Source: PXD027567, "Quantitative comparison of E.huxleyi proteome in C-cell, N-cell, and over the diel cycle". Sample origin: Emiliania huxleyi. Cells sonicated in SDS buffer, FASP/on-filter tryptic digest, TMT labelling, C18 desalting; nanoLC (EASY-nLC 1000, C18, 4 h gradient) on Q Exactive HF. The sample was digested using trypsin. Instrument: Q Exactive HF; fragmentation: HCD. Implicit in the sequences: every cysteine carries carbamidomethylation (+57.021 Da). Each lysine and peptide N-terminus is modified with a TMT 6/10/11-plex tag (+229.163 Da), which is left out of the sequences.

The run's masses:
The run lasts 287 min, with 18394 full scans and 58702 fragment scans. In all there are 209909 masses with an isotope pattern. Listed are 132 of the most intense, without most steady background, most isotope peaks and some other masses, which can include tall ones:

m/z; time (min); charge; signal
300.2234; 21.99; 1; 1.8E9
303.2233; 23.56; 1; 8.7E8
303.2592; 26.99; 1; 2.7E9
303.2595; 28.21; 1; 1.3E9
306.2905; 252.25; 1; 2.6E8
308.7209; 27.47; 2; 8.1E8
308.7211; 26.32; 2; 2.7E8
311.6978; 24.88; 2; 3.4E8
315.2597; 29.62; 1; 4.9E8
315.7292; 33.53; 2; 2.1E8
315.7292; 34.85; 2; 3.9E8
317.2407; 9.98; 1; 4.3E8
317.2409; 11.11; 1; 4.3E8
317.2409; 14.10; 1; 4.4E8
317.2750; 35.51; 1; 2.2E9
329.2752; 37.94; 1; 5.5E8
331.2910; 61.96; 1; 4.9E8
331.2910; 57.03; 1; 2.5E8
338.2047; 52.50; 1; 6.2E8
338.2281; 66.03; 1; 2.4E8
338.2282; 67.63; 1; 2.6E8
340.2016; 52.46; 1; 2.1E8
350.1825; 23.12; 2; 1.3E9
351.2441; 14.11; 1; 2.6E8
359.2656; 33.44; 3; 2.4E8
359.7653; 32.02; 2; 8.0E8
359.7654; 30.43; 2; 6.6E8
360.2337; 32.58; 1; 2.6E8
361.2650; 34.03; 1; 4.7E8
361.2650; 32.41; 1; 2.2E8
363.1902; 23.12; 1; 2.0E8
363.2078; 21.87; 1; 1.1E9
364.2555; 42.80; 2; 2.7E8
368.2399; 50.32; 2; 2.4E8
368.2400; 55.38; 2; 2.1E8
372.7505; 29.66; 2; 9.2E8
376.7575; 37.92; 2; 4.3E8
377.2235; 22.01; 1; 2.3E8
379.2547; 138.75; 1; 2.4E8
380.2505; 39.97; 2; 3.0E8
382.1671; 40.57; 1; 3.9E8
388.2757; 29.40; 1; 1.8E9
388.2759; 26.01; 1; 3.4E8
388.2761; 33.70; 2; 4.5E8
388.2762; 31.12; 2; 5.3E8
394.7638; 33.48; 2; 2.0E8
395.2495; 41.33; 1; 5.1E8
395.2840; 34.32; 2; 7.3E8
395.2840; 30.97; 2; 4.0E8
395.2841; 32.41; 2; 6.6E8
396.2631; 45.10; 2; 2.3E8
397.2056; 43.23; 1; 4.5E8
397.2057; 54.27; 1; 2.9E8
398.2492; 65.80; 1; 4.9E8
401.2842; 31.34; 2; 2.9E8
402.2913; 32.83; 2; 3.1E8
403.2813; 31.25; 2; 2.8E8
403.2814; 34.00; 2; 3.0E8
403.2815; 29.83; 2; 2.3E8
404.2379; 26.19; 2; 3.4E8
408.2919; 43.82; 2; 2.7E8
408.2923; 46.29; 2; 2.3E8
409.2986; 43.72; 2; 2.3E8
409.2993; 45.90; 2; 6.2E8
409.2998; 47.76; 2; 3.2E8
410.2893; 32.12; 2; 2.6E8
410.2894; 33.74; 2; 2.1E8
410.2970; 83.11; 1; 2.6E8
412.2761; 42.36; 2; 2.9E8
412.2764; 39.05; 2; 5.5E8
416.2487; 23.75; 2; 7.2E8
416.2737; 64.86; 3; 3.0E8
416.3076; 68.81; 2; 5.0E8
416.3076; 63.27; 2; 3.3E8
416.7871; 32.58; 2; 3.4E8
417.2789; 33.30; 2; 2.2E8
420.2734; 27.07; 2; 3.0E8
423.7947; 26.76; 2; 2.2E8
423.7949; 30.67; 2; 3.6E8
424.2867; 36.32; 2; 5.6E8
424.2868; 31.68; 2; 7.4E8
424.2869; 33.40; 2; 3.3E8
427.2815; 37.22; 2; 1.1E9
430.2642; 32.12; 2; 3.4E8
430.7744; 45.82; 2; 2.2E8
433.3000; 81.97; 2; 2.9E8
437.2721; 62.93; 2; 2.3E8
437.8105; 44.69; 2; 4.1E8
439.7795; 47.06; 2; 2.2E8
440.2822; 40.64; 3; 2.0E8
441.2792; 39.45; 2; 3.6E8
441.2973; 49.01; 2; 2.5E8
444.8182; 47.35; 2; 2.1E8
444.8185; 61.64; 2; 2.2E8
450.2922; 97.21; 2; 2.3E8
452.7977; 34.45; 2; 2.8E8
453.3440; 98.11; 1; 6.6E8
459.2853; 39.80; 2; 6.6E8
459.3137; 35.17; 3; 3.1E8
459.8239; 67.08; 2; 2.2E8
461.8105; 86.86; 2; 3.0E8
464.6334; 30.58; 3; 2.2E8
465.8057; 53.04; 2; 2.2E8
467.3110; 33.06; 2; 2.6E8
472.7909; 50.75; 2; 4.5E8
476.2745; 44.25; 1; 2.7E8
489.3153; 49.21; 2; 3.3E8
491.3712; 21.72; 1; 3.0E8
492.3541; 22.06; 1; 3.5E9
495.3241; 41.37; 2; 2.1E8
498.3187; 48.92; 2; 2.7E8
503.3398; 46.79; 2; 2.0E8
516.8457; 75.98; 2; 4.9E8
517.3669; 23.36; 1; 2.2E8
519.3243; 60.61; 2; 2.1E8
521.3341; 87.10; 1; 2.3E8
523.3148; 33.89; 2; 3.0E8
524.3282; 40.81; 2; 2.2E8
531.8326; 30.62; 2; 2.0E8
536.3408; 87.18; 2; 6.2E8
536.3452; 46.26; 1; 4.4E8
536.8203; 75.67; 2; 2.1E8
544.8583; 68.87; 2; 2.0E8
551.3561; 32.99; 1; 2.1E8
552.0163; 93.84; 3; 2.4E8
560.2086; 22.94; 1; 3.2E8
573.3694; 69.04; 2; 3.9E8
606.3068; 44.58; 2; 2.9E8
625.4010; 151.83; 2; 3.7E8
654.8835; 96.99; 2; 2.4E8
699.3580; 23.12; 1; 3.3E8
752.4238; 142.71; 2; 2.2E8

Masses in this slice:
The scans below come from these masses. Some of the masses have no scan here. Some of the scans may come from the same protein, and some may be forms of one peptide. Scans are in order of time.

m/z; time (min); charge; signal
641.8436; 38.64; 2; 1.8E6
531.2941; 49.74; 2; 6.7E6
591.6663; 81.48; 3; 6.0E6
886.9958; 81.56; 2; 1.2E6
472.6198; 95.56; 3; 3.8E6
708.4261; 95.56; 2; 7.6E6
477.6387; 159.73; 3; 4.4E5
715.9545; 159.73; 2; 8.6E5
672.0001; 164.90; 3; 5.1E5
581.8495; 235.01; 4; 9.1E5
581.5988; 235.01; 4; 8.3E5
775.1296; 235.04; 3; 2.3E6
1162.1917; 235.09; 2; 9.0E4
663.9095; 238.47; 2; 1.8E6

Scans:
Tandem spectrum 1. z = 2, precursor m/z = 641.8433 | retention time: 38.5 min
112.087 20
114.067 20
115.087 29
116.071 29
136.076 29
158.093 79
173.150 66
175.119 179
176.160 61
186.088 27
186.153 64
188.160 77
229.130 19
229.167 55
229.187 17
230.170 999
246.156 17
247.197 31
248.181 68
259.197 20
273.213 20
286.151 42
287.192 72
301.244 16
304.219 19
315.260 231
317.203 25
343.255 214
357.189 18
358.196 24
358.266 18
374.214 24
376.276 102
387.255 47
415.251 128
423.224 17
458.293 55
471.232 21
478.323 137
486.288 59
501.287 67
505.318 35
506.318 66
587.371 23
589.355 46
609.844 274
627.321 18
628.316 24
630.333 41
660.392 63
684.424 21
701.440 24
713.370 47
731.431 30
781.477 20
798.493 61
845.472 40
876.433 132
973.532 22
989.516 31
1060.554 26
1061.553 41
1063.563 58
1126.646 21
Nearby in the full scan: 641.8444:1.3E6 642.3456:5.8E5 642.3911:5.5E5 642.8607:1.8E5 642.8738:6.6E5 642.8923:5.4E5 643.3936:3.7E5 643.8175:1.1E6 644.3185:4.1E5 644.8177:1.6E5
Best match: IYM[Oxidation]AANAGAR (confidence 99%)
Annotated peaks:
* 112.087 = R-NH3 immonium
* 136.076 = Y immonium
* 158.093 = y1-NH3
* 175.119 = y1
* 229.130 = y2-NH3
* 230.170 = tag ion
* 246.156 = y2
* 286.151 = y3-NH3
* 315.260 = a1
* 343.255 = b1
* 357.189 = y4-NH3
* 374.214 = y4
* 471.232 = y5-NH3
* 478.323 = a2
* 506.318 = b2
* 589.355 = b3-CH4SO
* 609.844 = p-CH4SO 2+
* 630.333 = y7
* 660.392 = b4-CH4SO
* 713.370 = y8-CH4SO
* 731.431 = b5-CH4SO
* 845.472 = b6-CH4SO
* 876.433 = y9-CH4SO
* 973.532 = b8-CH4SO

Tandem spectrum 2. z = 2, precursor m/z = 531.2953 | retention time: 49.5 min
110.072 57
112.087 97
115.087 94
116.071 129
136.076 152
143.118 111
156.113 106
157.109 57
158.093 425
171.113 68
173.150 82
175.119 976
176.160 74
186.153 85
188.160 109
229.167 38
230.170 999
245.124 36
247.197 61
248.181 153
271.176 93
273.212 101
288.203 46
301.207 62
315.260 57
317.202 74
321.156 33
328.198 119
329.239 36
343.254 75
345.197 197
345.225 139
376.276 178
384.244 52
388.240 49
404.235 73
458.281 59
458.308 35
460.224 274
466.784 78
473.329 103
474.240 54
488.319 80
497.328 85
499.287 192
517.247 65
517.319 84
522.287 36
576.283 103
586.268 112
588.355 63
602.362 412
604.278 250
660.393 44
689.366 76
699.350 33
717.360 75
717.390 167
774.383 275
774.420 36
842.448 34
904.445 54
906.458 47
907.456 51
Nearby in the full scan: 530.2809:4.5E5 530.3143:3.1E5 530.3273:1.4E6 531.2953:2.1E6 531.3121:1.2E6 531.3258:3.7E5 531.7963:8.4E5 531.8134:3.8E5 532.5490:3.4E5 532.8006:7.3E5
Best match: DDGSLGLR (confidence 98%)
Annotated peaks:
* 112.087 = R-NH3 immonium
* 143.118 = LG-CO internal
* 157.109 = y1-H2O
* 158.093 = y1-NH3
* 171.113 = LG internal
* 175.119 = y1
* 230.170 = tag ion
* 271.176 = y2-NH3
* 288.203 = y2
* 317.202 = a1
* 328.198 = y3-NH3
* 345.197 = b1
* 345.225 = y3
* 458.308 = y4
* 460.224 = b2
* 517.247 = b3
* 522.287 = p-H2O 2+
* 576.283 = a4
* 586.268 = b4-H2O
* 602.362 = y6
* 604.278 = b4
* 689.366 = a5
* 699.350 = b5-H2O
* 717.360 = b5
* 717.390 = y7
* 774.383 = b6

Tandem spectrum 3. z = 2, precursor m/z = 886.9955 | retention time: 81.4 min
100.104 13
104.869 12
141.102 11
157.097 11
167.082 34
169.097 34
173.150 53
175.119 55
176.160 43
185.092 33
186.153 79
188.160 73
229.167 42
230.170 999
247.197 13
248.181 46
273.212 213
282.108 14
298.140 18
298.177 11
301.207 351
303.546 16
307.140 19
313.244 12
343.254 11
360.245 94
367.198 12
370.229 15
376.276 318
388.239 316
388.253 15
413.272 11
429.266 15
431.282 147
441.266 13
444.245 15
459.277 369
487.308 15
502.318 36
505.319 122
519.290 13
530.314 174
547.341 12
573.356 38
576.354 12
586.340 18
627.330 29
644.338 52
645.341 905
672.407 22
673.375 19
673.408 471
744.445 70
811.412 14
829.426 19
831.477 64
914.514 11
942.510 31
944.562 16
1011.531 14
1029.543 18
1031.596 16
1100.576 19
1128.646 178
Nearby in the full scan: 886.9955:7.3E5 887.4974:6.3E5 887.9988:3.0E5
Best match: ASAADPSLSAPAEK (confidence 99%)
Annotated peaks:
* 141.102 = AP-CO internal
* 157.097 = PS-CO internal
* 167.082 = PS-H2O internal
* 169.097 = AP internal
* 185.092 = PS internal
* 230.170 = tag ion
* 273.212 = a1
* 298.140 = PAE internal
* 298.177 = PSL internal
* 301.207 = b1
* 360.245 = a2
* 370.229 = b2-H2O
* 376.276 = y1
* 388.239 = b2
* 431.282 = a3
* 441.266 = b3-H2O
* 459.277 = b3
* 487.308 = y2-H2O
* 502.318 = a4
* 505.319 = y2
* 530.314 = b4
* 576.354 = y3
* 627.330 = b5-H2O
* 645.341 = b5
* 673.408 = y4
* 744.445 = y5
* 811.412 = b7-H2O
* 829.426 = b7
* 831.477 = y6
* 914.514 = a8
* 942.510 = b8
* 944.562 = y7
* 1011.531 = b9-H2O
* 1029.543 = b9
* 1031.596 = y8
* 1100.576 = b10
* 1128.646 = y9

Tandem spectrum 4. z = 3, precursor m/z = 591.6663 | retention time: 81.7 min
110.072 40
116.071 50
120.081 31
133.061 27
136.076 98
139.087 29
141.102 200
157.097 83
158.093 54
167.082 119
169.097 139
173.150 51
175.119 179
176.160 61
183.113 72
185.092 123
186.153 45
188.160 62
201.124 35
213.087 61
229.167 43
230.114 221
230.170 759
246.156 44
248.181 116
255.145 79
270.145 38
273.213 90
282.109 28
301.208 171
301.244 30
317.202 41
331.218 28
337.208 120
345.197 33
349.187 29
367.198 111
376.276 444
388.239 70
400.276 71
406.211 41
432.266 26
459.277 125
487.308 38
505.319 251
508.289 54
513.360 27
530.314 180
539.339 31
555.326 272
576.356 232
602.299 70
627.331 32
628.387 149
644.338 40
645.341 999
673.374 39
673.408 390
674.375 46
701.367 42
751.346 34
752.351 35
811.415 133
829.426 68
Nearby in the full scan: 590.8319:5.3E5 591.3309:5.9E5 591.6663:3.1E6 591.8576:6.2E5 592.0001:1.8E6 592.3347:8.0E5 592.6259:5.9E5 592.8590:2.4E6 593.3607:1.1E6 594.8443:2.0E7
The same neutral mass as scan 3, in a different charge state and at about the same time. Shared peaks include that scan's b3, b4, b5, b7, y1, y2, y3 and y4.
Best match: ASAADPSLSAPAEK (confidence 99%)
Annotated peaks:
* 141.102 = AP-CO internal
* 157.097 = PS-CO internal
* 167.082 = PS-H2O internal
* 169.097 = AP internal
* 183.113 = SL-H2O internal
* 185.092 = PS internal
* 201.124 = SL internal
* 213.087 = DP internal
* 230.114 = SAA internal
* 230.170 = tag ion
* 273.213 = a1
* 301.208 = b1
* 337.208 = y4 2+
* 376.276 = y1
* 388.239 = b2
* 459.277 = b3
* 487.308 = y2-H2O
* 505.319 = y2
* 530.314 = b4
* 576.356 = y3
* 627.331 = b5-H2O
* 645.341 = b5
* 673.408 = y4
* 811.415 = b7-H2O
* 829.426 = b7

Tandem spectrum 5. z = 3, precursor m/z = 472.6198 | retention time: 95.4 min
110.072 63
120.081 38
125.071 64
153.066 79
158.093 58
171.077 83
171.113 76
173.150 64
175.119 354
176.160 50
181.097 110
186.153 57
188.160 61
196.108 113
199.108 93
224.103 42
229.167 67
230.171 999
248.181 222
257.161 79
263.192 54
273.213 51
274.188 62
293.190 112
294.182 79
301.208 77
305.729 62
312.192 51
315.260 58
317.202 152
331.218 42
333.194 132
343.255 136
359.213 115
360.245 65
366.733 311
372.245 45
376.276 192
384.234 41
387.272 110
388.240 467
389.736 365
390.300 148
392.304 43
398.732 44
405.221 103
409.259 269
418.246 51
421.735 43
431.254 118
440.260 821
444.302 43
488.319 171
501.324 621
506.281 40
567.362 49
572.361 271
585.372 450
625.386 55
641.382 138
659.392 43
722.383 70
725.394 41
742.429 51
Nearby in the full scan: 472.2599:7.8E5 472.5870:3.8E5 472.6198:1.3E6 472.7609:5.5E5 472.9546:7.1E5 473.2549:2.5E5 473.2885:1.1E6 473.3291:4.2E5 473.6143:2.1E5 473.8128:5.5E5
Best match: SALASTAPTIVR (confidence 99%)
Annotated peaks:
* 158.093 = y1-NH3
* 175.119 = y1
* 230.171 = tag ion
* 257.161 = y2-NH3
* 274.188 = y2
* 293.190 = y5 2+
* 294.182 = PTI-H2O internal
* 312.192 = PTI internal
* 317.202 = b1
* 360.245 = a2
* 387.272 = y3
* 388.240 = b2
* 488.319 = y4
* 501.324 = b3
* 567.362 = y5-H2O
* 572.361 = b4
* 585.372 = y5
* 641.382 = b5-H2O
* 659.392 = b5
* 742.429 = b6-H2O

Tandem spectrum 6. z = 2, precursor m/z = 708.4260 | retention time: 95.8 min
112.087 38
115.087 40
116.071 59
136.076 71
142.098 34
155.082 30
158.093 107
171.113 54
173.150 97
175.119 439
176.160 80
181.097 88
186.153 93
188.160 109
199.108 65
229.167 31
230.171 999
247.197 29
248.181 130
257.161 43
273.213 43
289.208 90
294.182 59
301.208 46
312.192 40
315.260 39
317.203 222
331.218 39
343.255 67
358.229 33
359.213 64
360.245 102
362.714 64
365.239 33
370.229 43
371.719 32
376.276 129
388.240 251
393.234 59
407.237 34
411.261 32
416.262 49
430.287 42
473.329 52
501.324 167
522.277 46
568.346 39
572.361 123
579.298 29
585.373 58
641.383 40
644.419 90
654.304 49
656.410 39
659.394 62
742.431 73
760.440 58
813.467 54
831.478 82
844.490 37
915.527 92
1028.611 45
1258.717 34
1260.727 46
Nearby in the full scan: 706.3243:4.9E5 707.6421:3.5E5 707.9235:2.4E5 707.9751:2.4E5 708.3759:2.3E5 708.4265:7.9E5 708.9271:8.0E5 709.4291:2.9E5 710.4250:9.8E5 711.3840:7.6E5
Same neutral mass as scan 5, in a different charge state and at about the same time. Shared peaks include scan 5's b1, b2, b3, b4, b5, y1 and y5.
Best match: SALASTAPTIVR (confidence 99%)
Annotated peaks:
* 112.087 = R-NH3 immonium
* 158.093 = y1-NH3
* 171.113 = PT-CO internal
* 175.119 = y1
* 181.097 = PT-H2O internal
* 199.108 = PT internal
* 230.171 = tag ion
* 257.161 = y2-NH3
* 289.208 = a1
* 294.182 = PTI-H2O internal
* 312.192 = PTI internal
* 317.203 = b1
* 360.245 = a2
* 370.229 = b2-H2O
* 388.240 = b2
* 411.261 = PTIV internal
* 473.329 = a3
* 501.324 = b3
* 568.346 = y5-NH3
* 572.361 = b4
* 585.373 = y5
* 641.383 = b5-H2O
* 656.410 = y6
* 659.394 = b5
* 742.431 = b6-H2O
* 760.440 = b6
* 813.467 = b7-H2O
* 831.478 = b7
* 844.490 = y8
* 915.527 = y9
* 1028.611 = y10

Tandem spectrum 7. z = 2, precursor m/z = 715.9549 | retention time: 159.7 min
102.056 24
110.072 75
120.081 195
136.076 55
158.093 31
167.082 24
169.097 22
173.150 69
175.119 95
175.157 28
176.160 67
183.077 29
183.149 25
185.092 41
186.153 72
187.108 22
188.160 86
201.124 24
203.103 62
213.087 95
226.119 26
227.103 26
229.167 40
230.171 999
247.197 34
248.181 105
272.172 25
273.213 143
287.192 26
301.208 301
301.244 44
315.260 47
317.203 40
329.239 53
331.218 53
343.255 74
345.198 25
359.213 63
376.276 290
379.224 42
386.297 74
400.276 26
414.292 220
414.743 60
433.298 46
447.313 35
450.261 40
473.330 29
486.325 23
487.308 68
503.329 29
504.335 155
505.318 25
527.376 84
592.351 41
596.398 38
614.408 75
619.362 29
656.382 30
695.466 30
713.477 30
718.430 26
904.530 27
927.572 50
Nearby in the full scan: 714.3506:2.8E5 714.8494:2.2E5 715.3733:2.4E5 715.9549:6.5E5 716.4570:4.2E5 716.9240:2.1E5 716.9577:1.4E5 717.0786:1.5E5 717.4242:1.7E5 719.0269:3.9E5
Best match: ALLSVVDQK (confidence 99%)
Annotated peaks:
* 230.171 = tag ion
* 273.213 = a1
* 301.208 = b1
* 376.276 = y1
* 386.297 = a2
* 414.292 = b2
* 486.325 = y2-H2O
* 487.308 = y2-NH3
* 504.335 = y2
* 527.376 = b3
* 596.398 = b4-H2O
* 614.408 = b4
* 619.362 = y3
* 695.466 = b5-H2O
* 713.477 = b5
* 718.430 = y4
* 904.530 = y6
* 927.572 = b7

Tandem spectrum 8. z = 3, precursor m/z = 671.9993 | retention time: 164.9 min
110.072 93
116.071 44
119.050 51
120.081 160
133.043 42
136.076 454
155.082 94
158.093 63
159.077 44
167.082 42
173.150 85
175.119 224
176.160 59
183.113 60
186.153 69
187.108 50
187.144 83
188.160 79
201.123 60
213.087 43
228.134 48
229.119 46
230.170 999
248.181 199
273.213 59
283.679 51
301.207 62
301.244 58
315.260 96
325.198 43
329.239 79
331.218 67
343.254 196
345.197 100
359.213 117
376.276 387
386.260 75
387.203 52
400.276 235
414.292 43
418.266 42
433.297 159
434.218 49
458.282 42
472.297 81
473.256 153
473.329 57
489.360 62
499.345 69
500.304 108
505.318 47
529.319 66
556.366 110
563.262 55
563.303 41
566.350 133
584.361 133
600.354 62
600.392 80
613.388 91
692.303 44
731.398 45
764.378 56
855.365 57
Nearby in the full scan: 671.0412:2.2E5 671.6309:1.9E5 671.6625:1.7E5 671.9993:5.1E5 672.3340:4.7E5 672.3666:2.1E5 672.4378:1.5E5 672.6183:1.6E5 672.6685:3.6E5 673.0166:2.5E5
Best match: LGPSM[Oxidation]TIDVYEEVCR (confidence 99%)
Annotated peaks:
* 133.043 = C(cam) immonium
* 136.076 = Y immonium
* 158.093 = y1-NH3
* 175.119 = y1
* 230.170 = tag ion
* 315.260 = a1
* 343.254 = b1
* 400.276 = b2
* 434.218 = y3
* 556.366 = a4
* 563.262 = y4
* 566.350 = b4-H2O
* 584.361 = b4
* 692.303 = y5
* 731.398 = b5
* 855.365 = y6

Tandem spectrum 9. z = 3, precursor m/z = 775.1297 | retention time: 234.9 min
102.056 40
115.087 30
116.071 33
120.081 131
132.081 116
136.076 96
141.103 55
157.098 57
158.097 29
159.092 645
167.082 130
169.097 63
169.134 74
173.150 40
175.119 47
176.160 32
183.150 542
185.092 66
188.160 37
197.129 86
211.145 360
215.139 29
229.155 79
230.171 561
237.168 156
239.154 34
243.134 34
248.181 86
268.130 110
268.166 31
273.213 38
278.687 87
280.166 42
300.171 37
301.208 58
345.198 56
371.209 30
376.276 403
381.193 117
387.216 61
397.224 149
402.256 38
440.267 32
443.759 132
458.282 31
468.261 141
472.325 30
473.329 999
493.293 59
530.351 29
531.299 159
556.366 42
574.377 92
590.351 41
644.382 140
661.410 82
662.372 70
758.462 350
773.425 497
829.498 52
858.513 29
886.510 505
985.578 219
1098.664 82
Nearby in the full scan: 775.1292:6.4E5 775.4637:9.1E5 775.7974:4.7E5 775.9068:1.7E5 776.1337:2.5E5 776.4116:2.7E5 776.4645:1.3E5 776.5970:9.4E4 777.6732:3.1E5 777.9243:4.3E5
Best match: ATELELVLPLWAPSTPK (confidence 99%)
Annotated peaks:
* 102.056 = E immonium
* 141.103 = AP-CO internal
* 157.098 = PS-CO internal
* 159.092 = W immonium
* 167.082 = PS-H2O internal
* 169.097 = AP internal
* 183.150 = LP-CO internal
* 185.092 = PS internal
* 211.145 = LP internal
* 215.139 = EL-CO internal
* 230.171 = tag ion
* 237.168 = y2 2+
* 243.134 = EL internal
* 273.213 = a1
* 278.687 = y3-H2O 2+
* 300.171 = LW internal
* 301.208 = b1
* 371.209 = LWA internal
* 376.276 = y1
* 397.224 = PLW internal
* 402.256 = b2
* 468.261 = PLWA internal
* 473.329 = y2
* 531.299 = b3
* 556.366 = y3-H2O
* 574.377 = y3
* 644.382 = b4
* 661.410 = y4
* 758.462 = y5
* 773.425 = b5
* 829.498 = y6
* 858.513 = a6
* 886.510 = b6
* 985.578 = b7
* 1098.664 = b8

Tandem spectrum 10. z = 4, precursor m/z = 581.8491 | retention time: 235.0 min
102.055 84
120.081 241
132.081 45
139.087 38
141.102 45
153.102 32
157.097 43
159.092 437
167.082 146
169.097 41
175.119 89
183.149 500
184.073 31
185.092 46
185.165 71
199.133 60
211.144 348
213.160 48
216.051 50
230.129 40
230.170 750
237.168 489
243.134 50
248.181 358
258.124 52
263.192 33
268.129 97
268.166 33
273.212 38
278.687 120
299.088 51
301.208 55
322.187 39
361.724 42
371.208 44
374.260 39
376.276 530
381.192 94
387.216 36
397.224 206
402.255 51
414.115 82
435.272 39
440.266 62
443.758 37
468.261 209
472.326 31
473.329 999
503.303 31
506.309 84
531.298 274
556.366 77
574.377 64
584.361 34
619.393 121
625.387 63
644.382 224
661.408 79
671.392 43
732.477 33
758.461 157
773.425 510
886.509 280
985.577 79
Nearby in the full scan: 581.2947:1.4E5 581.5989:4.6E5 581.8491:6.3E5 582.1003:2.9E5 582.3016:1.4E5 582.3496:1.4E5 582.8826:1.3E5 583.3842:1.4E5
Best match: ATELELVLPLWAPSTPK at M+1 (confidence 99%)
Annotated peaks:
* 102.055 = E immonium
* 141.102 = AP-CO internal
* 157.097 = PS-CO internal
* 159.092 = W immonium
* 167.082 = PS-H2O internal
* 169.097 = AP internal
* 183.149 = LP-CO internal
* 185.092 = PS internal
* 185.165 = LV-CO internal
* 211.144 = LP internal
* 213.160 = LV internal
* 230.129 = WA-CO internal
* 230.170 = tag ion
* 237.168 = y2 2+
* 243.134 = EL internal
* 258.124 = WA internal
* 273.212 = a1
* 278.687 = y3-H2O 2+
* 301.208 = b1
* 371.208 = LWA internal
* 374.260 = a2
* 376.276 = y1
* 397.224 = PLW internal
* 402.255 = b2
* 468.261 = PLWA internal
* 473.329 = y2
* 503.303 = a3
* 531.298 = b3
* 556.366 = y3-H2O
* 574.377 = y3
* 644.382 = b4
* 661.408 = y4
* 758.461 = y5
* 773.425 = b5
* 886.509 = b6
* 985.577 = b7

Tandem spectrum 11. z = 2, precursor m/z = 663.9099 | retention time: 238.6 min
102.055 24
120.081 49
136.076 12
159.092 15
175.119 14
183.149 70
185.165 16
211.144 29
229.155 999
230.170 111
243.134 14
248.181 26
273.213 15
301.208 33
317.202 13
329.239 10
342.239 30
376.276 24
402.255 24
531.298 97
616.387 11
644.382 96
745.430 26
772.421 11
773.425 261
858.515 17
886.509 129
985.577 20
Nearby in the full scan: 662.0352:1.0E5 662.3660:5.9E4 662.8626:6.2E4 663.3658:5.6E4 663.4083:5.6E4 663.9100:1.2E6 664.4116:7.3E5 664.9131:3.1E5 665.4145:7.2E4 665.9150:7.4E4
Relative to scan 9, the neutral mass is about 996.56 Da lighter. Recurring here: scan 9's b1, b2, b3, b4, b5, b6 and b7.
Best match: ATELELVLPL (confidence 99%)
Annotated peaks:
* 102.055 = E immonium
* 211.144 = y2-H2O
* 229.155 = y2
* 230.170 = tag ion
* 243.134 = EL internal
* 273.213 = a1
* 301.208 = b1
* 342.239 = y3
* 402.255 = b2
* 531.298 = b3
* 616.387 = a4
* 644.382 = b4
* 745.430 = a5
* 773.425 = b5
* 858.515 = a6
* 886.509 = b6
* 985.577 = b7

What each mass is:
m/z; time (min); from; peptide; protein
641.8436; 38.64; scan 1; IYM[Oxidation]AANAGAR; Acetyl-CoA carboxylase (A0A7S3S6L0)
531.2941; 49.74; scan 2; DDGSLGLR; Acetyl-CoA carboxylase (A0A7S3S6L0)
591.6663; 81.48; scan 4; ASAADPSLSAPAEK; Acetyl-CoA carboxylase (A0A7S3S6L0)
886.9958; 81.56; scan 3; ASAADPSLSAPAEK; Acetyl-CoA carboxylase (A0A7S3S6L0)
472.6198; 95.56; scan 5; SALASTAPTIVR; Acetyl-CoA carboxylase (A0A7S3S6L0)
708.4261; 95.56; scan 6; SALASTAPTIVR; Acetyl-CoA carboxylase (A0A7S3S6L0)
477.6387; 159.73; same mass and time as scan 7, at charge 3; ALLSVVDQK; Acetyl-CoA carboxylase (A0A7S3S6L0)
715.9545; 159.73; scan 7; ALLSVVDQK; Acetyl-CoA carboxylase (A0A7S3S6L0)
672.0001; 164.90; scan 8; LGPSM[Oxidation]TIDVYEEVCR; Acetyl-CoA carboxylase (A0A7S3S6L0)
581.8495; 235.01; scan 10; ATELELVLPLWAPSTPK at M+1; Acetyl-CoA carboxylase (A0A7S3S6L0)
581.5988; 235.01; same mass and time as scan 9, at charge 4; ATELELVLPLWAPSTPK; Acetyl-CoA carboxylase (A0A7S3S6L0)
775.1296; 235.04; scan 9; ATELELVLPLWAPSTPK; Acetyl-CoA carboxylase (A0A7S3S6L0)
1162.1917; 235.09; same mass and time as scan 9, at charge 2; ATELELVLPLWAPSTPK; Acetyl-CoA carboxylase (A0A7S3S6L0)
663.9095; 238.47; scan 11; ATELELVLPL; Acetyl-CoA carboxylase (A0A7S3S6L0)

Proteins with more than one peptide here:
- Scans 1, 2, 3, 4, 5, 6, 7, 8, 9, 10 and 11: 8 peptides of Acetyl-CoA carboxylase (EHUX00137_LOCUS14817, A0A7S3S6L0). These scans cover residues 1386-1414, 1419-1441, 1465-1473, 1503-1516 and 1602-1611 of its 2165 residues.